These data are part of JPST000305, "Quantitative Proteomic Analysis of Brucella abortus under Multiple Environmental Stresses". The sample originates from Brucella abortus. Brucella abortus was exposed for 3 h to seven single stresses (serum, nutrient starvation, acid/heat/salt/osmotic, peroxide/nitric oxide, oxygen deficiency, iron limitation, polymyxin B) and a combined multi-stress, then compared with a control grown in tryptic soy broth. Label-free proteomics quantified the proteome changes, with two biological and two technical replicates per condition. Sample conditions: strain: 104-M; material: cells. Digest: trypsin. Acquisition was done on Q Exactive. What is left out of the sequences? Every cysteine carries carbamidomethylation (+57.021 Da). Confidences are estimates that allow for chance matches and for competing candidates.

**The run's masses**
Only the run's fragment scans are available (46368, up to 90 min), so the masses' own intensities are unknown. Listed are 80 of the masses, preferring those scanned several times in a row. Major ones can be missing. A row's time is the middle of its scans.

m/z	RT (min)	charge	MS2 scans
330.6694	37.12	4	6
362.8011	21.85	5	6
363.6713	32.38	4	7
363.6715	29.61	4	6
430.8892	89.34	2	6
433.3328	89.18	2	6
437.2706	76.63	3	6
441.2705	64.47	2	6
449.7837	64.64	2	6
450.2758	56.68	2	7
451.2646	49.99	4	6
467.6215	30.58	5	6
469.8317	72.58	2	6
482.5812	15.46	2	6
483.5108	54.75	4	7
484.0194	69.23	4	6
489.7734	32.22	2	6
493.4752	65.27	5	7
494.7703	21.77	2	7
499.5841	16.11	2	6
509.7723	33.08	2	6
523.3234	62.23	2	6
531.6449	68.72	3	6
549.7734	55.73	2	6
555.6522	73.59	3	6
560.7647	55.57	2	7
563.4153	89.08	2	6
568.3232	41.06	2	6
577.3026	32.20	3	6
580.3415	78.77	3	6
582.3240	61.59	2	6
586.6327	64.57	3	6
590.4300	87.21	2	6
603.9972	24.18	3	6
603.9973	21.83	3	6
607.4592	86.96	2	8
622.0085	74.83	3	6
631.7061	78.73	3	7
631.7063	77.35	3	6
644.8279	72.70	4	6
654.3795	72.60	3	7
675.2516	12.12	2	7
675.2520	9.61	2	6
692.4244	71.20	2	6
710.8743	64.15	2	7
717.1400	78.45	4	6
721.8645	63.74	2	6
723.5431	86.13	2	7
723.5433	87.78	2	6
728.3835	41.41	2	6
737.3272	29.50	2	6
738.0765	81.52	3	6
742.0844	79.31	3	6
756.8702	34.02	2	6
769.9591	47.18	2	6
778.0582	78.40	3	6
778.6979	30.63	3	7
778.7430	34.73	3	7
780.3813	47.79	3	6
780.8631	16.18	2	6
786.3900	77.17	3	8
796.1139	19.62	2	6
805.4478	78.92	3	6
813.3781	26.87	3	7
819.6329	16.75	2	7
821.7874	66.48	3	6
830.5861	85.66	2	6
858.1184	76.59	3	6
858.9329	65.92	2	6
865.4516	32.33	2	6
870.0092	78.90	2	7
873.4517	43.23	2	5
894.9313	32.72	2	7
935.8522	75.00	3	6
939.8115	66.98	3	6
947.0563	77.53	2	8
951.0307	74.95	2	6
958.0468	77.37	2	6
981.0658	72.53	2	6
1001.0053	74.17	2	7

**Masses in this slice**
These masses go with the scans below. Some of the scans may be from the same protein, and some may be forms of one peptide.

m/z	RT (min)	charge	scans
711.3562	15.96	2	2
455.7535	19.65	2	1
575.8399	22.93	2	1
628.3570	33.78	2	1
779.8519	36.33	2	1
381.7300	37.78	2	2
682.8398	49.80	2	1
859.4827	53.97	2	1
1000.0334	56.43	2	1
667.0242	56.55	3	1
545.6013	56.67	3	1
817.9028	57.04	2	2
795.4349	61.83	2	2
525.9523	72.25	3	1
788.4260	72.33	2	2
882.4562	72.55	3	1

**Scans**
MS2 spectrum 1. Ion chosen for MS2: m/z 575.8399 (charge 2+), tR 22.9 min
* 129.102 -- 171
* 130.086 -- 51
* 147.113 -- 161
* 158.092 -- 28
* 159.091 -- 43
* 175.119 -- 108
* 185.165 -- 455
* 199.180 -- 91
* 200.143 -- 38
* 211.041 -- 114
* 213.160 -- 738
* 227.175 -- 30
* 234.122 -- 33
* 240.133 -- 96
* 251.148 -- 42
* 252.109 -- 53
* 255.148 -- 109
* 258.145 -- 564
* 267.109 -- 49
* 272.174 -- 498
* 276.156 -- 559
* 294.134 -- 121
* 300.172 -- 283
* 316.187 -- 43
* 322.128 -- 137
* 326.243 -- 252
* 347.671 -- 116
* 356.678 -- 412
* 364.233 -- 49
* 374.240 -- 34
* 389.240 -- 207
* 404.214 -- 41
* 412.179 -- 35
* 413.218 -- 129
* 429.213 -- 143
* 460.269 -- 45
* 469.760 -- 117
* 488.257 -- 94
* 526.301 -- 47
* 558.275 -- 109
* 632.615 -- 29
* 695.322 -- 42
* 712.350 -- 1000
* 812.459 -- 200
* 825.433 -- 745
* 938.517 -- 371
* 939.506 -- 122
Leading candidate: VLIIHSQANR
P(correct): 99%
Protein: Copper-containing nitrite reductase (BruAb2_0919, Q576X9)
Assignments:
712.35: y6
825.43: y7
213.16: b2
185.17: a2
356.68: y6(2+)
938.52: y8
326.24: b3
413.22: y7(2+)
469.76: y8(2+)
347.67: y6-H2O(2+)
175.12: y1
488.26: y4
199.18: int(LI-CO)
364.23: int(IIH)
526.30: y9(2+)
251.15: int(IH)
695.32: y6-NH3
404.21: y7-H2O(2+)
227.18: int(LI)
158.09: y1-NH3

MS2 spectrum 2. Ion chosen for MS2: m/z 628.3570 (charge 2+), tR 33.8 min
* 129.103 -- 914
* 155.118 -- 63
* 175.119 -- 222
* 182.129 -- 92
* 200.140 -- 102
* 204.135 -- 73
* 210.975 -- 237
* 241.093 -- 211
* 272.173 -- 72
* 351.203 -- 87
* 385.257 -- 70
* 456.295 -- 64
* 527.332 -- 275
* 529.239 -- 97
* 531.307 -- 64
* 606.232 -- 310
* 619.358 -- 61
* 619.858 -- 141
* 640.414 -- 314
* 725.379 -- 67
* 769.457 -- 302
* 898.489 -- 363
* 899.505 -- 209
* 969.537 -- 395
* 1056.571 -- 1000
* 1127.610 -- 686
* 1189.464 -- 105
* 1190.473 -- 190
Leading candidate: KASAEEIAALPR
P(correct): 99%
Protein: Copper-containing nitrite reductase (BruAb2_0919, Q576X9)
Assignments:
1056.57: y10
1127.61: y11
969.54: y9
640.41: y6
769.46: y7
527.33: y5
175.12: y1
200.14: b2
182.13: b2-H2O
272.17: y2
385.26: y3
456.30: y4

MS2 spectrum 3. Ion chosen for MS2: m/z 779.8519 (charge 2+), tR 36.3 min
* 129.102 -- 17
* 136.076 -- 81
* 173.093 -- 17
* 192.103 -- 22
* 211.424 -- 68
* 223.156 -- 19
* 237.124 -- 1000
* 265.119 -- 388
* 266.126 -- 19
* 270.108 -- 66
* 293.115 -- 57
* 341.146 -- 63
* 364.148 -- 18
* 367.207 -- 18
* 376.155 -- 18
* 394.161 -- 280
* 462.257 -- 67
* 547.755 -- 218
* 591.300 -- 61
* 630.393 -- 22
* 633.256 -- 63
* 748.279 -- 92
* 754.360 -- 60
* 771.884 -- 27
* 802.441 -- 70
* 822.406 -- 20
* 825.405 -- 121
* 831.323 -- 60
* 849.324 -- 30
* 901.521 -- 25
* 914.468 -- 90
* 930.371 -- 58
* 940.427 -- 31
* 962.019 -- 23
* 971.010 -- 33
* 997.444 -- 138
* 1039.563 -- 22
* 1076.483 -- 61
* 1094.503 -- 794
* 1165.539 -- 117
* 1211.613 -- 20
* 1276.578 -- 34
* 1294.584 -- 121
Leading candidate: TYEAPGDAYEDTVK
P(correct): 99%
Protein: Copper-containing nitrite reductase (BruAb2_0919, Q576X9)
Assignments:
237.12: a2
1094.50: y10
265.12: b2
394.16: b3
547.76: y10(2+)
997.44: y9
1294.58: y12
825.41: y7
1165.54: y11
136.08: imm Y
462.26: y4
270.11: int(PGD)
341.15: int(APGD)
633.26: int(PGDAYE)
1076.48: y10-H2O
591.30: y5
754.36: y6
293.12: int(YE)
1276.58: y12-H2O
940.43: y8
364.15: int(YEA)
376.16: b3-H2O
129.10: y1-H2O

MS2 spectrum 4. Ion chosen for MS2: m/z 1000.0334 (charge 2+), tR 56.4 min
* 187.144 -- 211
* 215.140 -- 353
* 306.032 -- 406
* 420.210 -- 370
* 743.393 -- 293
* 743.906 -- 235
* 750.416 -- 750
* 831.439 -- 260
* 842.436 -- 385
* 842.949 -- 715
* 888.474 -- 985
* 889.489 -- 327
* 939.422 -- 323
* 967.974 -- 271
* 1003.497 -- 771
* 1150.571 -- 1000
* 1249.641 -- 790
Leading candidate: TLTPTHVVFN[Deamidated]GAVGALTGDK
P(correct): 90%
Protein: Copper-containing nitrite reductase (BruAb2_0919, Q576X9)
Assignments:
1150.57: y12
888.47: y10
1249.64: y13
1003.50: y11
750.42: b7
842.44: y17(2+)
420.21: y4
215.14: b2
743.39: y15(2+)
187.14: a2

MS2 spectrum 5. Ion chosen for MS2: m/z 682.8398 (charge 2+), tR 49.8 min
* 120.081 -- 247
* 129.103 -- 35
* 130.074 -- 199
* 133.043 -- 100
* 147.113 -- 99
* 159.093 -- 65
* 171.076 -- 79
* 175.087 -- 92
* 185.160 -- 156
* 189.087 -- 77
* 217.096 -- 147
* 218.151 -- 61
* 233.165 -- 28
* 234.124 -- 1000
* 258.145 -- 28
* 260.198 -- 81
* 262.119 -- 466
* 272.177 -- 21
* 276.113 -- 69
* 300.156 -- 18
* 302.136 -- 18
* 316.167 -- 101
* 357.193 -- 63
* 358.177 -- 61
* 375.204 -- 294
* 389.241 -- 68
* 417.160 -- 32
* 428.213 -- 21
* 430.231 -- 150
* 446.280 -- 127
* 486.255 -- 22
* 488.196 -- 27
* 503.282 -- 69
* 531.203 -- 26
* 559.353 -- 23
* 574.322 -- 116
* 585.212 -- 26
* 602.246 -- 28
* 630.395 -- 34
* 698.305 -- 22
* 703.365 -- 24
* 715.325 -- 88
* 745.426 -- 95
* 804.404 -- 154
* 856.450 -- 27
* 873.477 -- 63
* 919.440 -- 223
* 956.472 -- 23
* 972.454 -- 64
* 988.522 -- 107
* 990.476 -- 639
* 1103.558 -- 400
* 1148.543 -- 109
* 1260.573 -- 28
Leading candidate: NFIADTEANIEK
P(correct): 99%
Protein: Iron compound ABC transporter, periplasmic iron (BruAb2_0553, Q578G4)
Assignments:
234.12: a2
990.48: y9
262.12: b2
1103.56: y10
375.20: b3
120.08: imm F
919.44: y8
804.40: y7
574.32: y5
147.11: y1
503.28: y4
389.24: y3
357.19: b3-H2O
358.18: b3-NH3
129.10: y1-H2O
417.16: int(ADTE)
258.15: y2-H2O
703.37: y6
486.26: y4-NH3
428.21: int(EANI)
302.14: int(TEA)
300.16: int(IAD)

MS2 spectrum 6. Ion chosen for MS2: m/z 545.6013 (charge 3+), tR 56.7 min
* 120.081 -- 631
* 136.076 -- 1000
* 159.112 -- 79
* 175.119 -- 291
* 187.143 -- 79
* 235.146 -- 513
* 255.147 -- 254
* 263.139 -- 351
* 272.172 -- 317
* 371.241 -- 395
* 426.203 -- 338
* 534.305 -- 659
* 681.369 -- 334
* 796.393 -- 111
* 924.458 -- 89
Leading candidate: VYYVGEQDFYVPR
P(correct): 99%
Protein: Copper-containing nitrite reductase (BruAb2_0919, Q576X9)
Assignments:
136.08: imm Y
534.31: y4
120.08: imm F
235.15: a2
371.24: y3
263.14: b2
426.20: b3
681.37: y5
272.17: y2
175.12: y1
255.15: y2-NH3
796.39: y6
924.46: y7

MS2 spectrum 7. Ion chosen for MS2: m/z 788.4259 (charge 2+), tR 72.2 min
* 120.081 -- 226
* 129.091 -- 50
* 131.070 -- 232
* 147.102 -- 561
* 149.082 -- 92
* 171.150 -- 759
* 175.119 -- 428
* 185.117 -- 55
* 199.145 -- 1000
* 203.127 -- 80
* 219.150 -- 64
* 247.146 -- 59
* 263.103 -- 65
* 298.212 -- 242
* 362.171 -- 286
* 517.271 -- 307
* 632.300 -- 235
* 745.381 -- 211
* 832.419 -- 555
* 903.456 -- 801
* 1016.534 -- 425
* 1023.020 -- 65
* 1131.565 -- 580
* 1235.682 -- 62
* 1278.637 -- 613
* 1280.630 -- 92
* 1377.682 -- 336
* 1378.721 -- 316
Leading candidate: VVVFDLASLDNLDR
P(correct): 99%
Protein: Iron compound ABC transporter, periplasmic iron (BruAb2_0553, Q578G4)
Assignments:
199.15: b2
903.46: y8
171.15: a2
1278.64: y11
1131.57: y10
832.42: y7
175.12: y1
1016.53: y9
1377.68: y12
517.27: y4
362.17: int(VFD)
298.21: b3
632.30: y5
120.08: imm F
745.38: y6
263.10: int(FD)
219.15: int(VF-CO)
247.15: int(VF)

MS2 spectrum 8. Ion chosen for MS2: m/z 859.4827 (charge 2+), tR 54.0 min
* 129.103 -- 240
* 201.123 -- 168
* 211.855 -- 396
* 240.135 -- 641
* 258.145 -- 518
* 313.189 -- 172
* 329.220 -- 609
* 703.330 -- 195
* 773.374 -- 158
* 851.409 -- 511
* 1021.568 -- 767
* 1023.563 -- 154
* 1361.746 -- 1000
Leading candidate: VTGVPSGVPFPEYLKK
P(correct): 90%
Protein: Iron compound ABC transporter, periplasmic iron (BruAb2_0553, Q578G4)
Assignments:
1361.75: y12
1021.57: y8
240.14: b3-H2O
258.15: b3
129.10: y1-H2O
201.12: b2

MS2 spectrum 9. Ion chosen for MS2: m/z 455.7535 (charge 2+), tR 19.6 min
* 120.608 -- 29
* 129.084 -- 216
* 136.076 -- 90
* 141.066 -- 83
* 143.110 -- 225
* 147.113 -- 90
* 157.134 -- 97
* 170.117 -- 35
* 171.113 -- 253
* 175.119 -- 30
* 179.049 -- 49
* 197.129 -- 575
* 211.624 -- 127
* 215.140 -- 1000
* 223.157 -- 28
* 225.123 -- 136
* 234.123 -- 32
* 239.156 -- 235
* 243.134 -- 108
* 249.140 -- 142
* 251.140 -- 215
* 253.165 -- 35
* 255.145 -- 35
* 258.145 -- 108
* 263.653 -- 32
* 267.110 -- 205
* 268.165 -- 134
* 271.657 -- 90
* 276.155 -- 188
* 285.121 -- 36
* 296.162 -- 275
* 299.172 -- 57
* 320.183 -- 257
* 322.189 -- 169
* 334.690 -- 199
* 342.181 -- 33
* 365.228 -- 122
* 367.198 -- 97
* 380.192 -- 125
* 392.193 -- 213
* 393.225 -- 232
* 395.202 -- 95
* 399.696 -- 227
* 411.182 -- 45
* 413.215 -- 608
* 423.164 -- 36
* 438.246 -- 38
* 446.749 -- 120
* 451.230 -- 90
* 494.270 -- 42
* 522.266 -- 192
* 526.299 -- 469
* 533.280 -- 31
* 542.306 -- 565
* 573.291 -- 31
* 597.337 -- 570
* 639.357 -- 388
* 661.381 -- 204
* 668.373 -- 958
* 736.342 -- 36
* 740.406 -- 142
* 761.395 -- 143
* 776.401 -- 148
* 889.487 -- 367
Leading candidate: ELAALHEK
P(correct): 99%
Protein: Iron compound ABC transporter, periplasmic iron (BruAb2_0553, Q578G4)
Assignments:
215.14: a2
668.37: y6
413.22: y3
597.34: y5
526.30: y4
296.16: b3-H2O
393.23: int(AALH)
267.11: int(HE)
334.69: y6(2+)
276.16: y2
322.19: int(ALH)
225.12: b2-H2O
380.19: int(LHE)
446.75: precursor-H2O(2+)
258.15: y2-H2O
243.13: b2
367.20: b4-H2O
395.20: y3-H2O
147.11: y1
451.23: int(ALHE)
299.17: y5(2+)
263.65: y4(2+)

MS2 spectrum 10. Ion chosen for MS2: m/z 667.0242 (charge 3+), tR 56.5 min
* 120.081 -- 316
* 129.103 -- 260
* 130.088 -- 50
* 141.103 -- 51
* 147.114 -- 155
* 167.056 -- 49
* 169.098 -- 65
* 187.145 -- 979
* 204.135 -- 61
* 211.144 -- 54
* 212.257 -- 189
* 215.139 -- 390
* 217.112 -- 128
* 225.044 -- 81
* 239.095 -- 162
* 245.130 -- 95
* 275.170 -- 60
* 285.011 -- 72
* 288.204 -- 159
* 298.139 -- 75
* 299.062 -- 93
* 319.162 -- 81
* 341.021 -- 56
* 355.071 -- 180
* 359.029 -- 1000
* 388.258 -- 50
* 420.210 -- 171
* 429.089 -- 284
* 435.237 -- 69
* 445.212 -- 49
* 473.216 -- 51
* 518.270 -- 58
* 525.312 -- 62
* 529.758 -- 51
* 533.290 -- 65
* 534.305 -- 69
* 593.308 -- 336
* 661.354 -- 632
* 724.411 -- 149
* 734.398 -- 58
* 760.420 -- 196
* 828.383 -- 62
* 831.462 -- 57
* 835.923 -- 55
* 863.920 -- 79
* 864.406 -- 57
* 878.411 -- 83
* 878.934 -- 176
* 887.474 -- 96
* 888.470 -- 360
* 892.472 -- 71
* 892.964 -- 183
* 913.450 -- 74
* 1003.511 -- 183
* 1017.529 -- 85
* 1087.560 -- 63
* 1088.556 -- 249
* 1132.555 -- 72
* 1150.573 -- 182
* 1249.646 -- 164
Same neutral mass as scan 4, in a different charge state and at about the same time. Shared peaks include scan 4's b2, y4, y10, y11, y12 and y13.
Leading candidate: TLTPTHVVFN[Deamidated]GAVGALTGDK
P(correct): 98%
Protein: Copper-containing nitrite reductase (BruAb2_0919, Q576X9)
Assignments:
187.15: a2
661.35: y7
215.14: b2
888.47: y10
120.08: imm F
129.10: y1-H2O
760.42: y8
1003.51: y11
892.96: y18(2+)
1150.57: y12
420.21: y4
1249.65: y13
147.11: y1
319.16: y3
1132.56: y12-H2O
534.31: int(PTHVV)
435.24: int(PTHV)
533.29: y5
734.40: y15-H2O(2+)
831.46: y9
130.09: y1-NH3

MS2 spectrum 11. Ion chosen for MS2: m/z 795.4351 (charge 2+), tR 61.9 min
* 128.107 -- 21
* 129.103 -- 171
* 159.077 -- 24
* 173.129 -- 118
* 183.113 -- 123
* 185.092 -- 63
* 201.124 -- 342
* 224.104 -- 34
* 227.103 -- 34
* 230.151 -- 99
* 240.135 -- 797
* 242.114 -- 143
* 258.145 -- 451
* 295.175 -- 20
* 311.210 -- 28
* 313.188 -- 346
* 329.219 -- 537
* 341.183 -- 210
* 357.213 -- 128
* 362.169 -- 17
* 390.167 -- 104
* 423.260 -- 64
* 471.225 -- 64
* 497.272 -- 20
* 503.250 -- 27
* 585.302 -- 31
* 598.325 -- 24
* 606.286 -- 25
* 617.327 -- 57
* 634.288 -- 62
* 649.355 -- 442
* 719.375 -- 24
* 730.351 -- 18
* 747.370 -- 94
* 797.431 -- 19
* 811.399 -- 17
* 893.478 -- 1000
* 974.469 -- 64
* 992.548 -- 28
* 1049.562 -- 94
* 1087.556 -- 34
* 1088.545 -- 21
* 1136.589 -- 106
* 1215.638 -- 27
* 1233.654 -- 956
Against scan 8, this peptide measures about 128.10 Da lighter. The peaks in common include scan 8's b2 and b3. Moved by the same mass: scan 8's y8 to 893.48 (y7 here), y12 to 1233.65 (y11 here).
Leading candidate: VTGVPSGVPFPEYLK
P(correct): 99%
Protein: Iron compound ABC transporter, periplasmic iron (BruAb2_0553, Q578G4)
Assignments:
893.48: y7
1233.65: y11
240.14: b3-H2O
329.22: a4
258.15: b3
649.36: y5
201.12: b2
341.18: int(GVPS)
129.10: y1-H2O
242.11: int(PSG)
357.21: b4
183.11: b2-H2O
173.13: a2
1136.59: y10
390.17: int(PEY)
230.15: a3
1049.56: y9
747.37: int(PFPEYL)
471.23: int(PFPE)
423.26: y3
185.09: int(PS)
634.29: int(PFPEY)
617.33: y11(2+)
227.10: int(PE)
224.10: int(PSG-H2O)
585.30: int(PSGVPF)
992.55: y8
1215.64: y11-H2O
503.25: int(PEYL)
598.33: b7
159.08: int(TG)

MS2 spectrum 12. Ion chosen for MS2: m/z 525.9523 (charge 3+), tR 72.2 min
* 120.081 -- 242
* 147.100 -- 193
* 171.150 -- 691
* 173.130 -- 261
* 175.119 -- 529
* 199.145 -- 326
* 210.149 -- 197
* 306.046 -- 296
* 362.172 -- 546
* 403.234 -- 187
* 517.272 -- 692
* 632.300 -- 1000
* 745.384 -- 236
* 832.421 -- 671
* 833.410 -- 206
Same neutral mass as scan 7, at another charge and at about the same time. Shared peaks include that scan's b2, y1, y4, y5, y6 and y7.
Leading candidate: VVVFDLASLDNLDR
P(correct): 99%
Protein: Iron compound ABC transporter, periplasmic iron (BruAb2_0553, Q578G4)
Assignments:
632.30: y5
517.27: y4
171.15: a2
832.42: y7
362.17: int(VFD)
175.12: y1
199.15: b2
120.08: imm F
745.38: y6
403.23: y3

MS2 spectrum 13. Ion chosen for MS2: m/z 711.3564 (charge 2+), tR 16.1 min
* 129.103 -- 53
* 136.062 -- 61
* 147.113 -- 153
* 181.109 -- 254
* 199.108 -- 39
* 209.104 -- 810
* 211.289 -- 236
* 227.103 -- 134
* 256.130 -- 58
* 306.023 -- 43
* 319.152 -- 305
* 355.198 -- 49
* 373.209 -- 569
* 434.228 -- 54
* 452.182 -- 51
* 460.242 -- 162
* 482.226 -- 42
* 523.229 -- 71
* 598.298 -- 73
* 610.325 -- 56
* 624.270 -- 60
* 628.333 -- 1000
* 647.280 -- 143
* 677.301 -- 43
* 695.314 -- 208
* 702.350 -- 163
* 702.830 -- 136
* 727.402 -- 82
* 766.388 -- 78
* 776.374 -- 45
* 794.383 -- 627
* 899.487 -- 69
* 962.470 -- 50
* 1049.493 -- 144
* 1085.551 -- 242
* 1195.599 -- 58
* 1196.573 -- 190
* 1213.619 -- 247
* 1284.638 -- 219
Leading candidate: HAQGETAVPASPEK
P(correct): 99%
Protein: Iron compound ABC transporter, periplasmic iron (BruAb2_0553, Q578G4)
Assignments:
628.33: y6
209.10: b2
794.38: b8
373.21: y3
319.15: b3-H2O
181.11: a2
1213.62: y12
1085.55: y11
1284.64: y13
695.31: b7
1196.57: y12-NH3
702.35: precursor-H2O(2+)
460.24: y4
147.11: y1
227.10: int(PE)
727.40: y7
766.39: a8
598.30: y12-H2O(2+)
523.23: b5
899.49: y9
624.27: b6
1195.60: y12-H2O
256.13: int(PAS)
610.33: y6-H2O
129.10: y1-H2O
962.47: b10
355.20: y3-H2O
776.37: b8-H2O
677.30: b7-H2O
482.23: int(PASPE)
199.11: int(PE-CO)

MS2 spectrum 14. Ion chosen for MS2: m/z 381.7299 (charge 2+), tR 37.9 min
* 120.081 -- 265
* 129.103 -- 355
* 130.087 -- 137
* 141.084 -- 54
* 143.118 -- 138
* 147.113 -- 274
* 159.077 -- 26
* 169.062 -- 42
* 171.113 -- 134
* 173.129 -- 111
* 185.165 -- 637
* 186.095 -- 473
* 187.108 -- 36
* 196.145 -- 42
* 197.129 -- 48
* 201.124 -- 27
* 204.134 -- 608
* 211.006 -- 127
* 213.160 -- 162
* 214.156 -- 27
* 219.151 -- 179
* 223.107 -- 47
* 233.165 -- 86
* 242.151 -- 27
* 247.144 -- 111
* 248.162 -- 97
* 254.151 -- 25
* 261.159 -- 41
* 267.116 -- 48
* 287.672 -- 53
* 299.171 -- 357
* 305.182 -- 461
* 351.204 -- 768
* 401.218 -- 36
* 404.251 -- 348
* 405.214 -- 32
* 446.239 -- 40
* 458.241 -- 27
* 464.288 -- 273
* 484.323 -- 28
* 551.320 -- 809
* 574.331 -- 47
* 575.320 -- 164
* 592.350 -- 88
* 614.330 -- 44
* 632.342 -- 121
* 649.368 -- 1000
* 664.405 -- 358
Leading candidate: LGQIFGK
P(correct): 99%
Protein: Iron compound ABC transporter, periplasmic iron (BruAb2_0553, Q578G4)
Assignments:
649.37: y6
351.20: y3
204.13: y2
299.17: b3
129.10: y1-H2O
147.11: y1
464.29: y4
120.08: imm F
575.32: y5-NH3
143.12: a2
130.09: y1-NH3
171.11: b2
632.34: y6-NH3
592.35: y5
233.17: int(IF-CO)
261.16: int(IF)
446.24: int(GQIF)
187.11: y2-NH3
242.15: int(QI)
214.16: int(QI-CO)

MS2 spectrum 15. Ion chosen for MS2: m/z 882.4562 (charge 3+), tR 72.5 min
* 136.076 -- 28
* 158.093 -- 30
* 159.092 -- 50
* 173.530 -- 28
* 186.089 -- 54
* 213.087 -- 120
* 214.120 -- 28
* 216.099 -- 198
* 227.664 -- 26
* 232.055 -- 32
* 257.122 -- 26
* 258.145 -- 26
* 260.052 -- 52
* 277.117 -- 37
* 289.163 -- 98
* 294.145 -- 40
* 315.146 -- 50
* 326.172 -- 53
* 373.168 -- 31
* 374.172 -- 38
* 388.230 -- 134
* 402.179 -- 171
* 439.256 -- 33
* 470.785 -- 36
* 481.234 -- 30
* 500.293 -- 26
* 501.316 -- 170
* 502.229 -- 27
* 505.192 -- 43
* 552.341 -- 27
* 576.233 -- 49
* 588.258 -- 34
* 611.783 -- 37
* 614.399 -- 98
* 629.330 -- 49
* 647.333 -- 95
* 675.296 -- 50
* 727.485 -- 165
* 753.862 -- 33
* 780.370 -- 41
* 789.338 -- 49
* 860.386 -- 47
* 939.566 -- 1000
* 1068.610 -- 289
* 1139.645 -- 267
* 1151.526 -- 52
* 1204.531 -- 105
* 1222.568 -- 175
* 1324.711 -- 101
Leading candidate: VGTLFEPDYEAVNAAEPDLIIVGGR
P(correct): 99%
Protein: Iron compound ABC transporter, periplasmic iron (BruAb2_0553, Q578G4)
Assignments:
939.57: y9
1068.61: y10
1139.65: y11
1222.57: b11
501.32: y5
727.49: y7
388.23: y4
213.09: int(PD)
1324.71: y13
614.40: y6
289.16: y3
647.33: b6
186.09: int(NA)
326.17: int(PDL)
1151.53: b10
675.30: int(PDYEAV)
629.33: b6-H2O
576.23: int(PDYEA)
505.19: int(EPDY)
374.17: int(FEP)
277.12: int(FE)
439.26: int(PDLI)
158.09: y1-NH3
136.08: imm Y
214.12: int(VN)
552.34: int(PDLII)
500.29: b5-H2O
258.15: b3

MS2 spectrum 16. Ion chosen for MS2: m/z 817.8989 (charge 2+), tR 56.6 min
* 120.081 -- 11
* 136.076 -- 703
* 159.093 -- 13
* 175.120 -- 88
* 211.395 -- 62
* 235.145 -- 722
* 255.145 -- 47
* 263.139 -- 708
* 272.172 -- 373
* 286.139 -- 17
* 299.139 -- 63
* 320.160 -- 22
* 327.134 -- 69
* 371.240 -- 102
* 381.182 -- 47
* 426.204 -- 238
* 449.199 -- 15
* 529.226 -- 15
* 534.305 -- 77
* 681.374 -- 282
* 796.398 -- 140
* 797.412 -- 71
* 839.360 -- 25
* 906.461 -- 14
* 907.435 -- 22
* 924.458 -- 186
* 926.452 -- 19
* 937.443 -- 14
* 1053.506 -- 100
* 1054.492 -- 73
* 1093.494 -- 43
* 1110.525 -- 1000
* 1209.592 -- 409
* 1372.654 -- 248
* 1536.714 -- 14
Same neutral mass as scan 6, at another charge and at about the same time. The peaks in common include scan 6's b3, y1, y2, y3, y4, y5, y6 and y7.
Leading candidate: VYYVGEQDFYVPR
P(correct): 99%
Protein: Copper-containing nitrite reductase (BruAb2_0919, Q576X9)
Assignments:
1110.53: y9
235.15: a2
263.14: b2
136.08: imm Y
1209.59: y10
272.17: y2
681.37: y5
1372.65: y11
426.20: b3
924.46: y7
796.40: y6
371.24: y3
1053.51: y8
175.12: y1
534.31: y4
327.13: int(YY)
299.14: int(YY-CO)
255.15: y2-NH3
1093.49: y9-NH3
907.44: y7-NH3
320.16: int(YVG)
286.14: int(VGE)
120.08: imm F

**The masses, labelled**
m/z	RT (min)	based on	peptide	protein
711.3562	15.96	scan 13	HAQGETAVPASPEK	Iron compound ABC transporter, periplasmic iron (Q578G4)
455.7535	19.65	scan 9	ELAALHEK	Iron compound ABC transporter, periplasmic iron (Q578G4)
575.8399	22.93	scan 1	VLIIHSQANR	Copper-containing nitrite reductase (Q576X9)
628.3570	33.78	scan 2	KASAEEIAALPR	Copper-containing nitrite reductase (Q576X9)
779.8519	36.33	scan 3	TYEAPGDAYEDTVK	Copper-containing nitrite reductase (Q576X9)
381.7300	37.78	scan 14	LGQIFGK	Iron compound ABC transporter, periplasmic iron (Q578G4)
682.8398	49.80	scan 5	NFIADTEANIEK	Iron compound ABC transporter, periplasmic iron (Q578G4)
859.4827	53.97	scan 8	VTGVPSGVPFPEYLKK	Iron compound ABC transporter, periplasmic iron (Q578G4)
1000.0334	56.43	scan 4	TLTPTHVVFN[Deamidated]GAVGALTGDK	Copper-containing nitrite reductase (Q576X9)
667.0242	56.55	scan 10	TLTPTHVVFN[Deamidated]GAVGALTGDK	Copper-containing nitrite reductase (Q576X9)
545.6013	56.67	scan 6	VYYVGEQDFYVPR	Copper-containing nitrite reductase (Q576X9)
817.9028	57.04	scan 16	VYYVGEQDFYVPR	Copper-containing nitrite reductase (Q576X9)
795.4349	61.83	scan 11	VTGVPSGVPFPEYLK	Iron compound ABC transporter, periplasmic iron (Q578G4)
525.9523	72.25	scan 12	VVVFDLASLDNLDR	Iron compound ABC transporter, periplasmic iron (Q578G4)
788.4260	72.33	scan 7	VVVFDLASLDNLDR	Iron compound ABC transporter, periplasmic iron (Q578G4)
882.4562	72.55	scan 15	VGTLFEPDYEAVNAAEPDLIIVGGR	Iron compound ABC transporter, periplasmic iron (Q578G4)

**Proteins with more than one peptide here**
- Scans 1, 2, 3, 4, 6, 10 and 16: 5 peptides of Copper-containing nitrite reductase (BruAb2_0919, Q576X9). These scans cover residues 39-50, 211-223, 231-244, 248-267 and 277-286 of its 376 residues.
- Scans 5, 7, 8, 9, 11, 12, 13, 14 and 15: 8 peptides of Iron compound ABC transporter, periplasmic iron (BruAb2_0553, Q578G4). These scans cover residues 40-67, 72-87, 96-120, 143-161 and 175-182 of its 315 residues.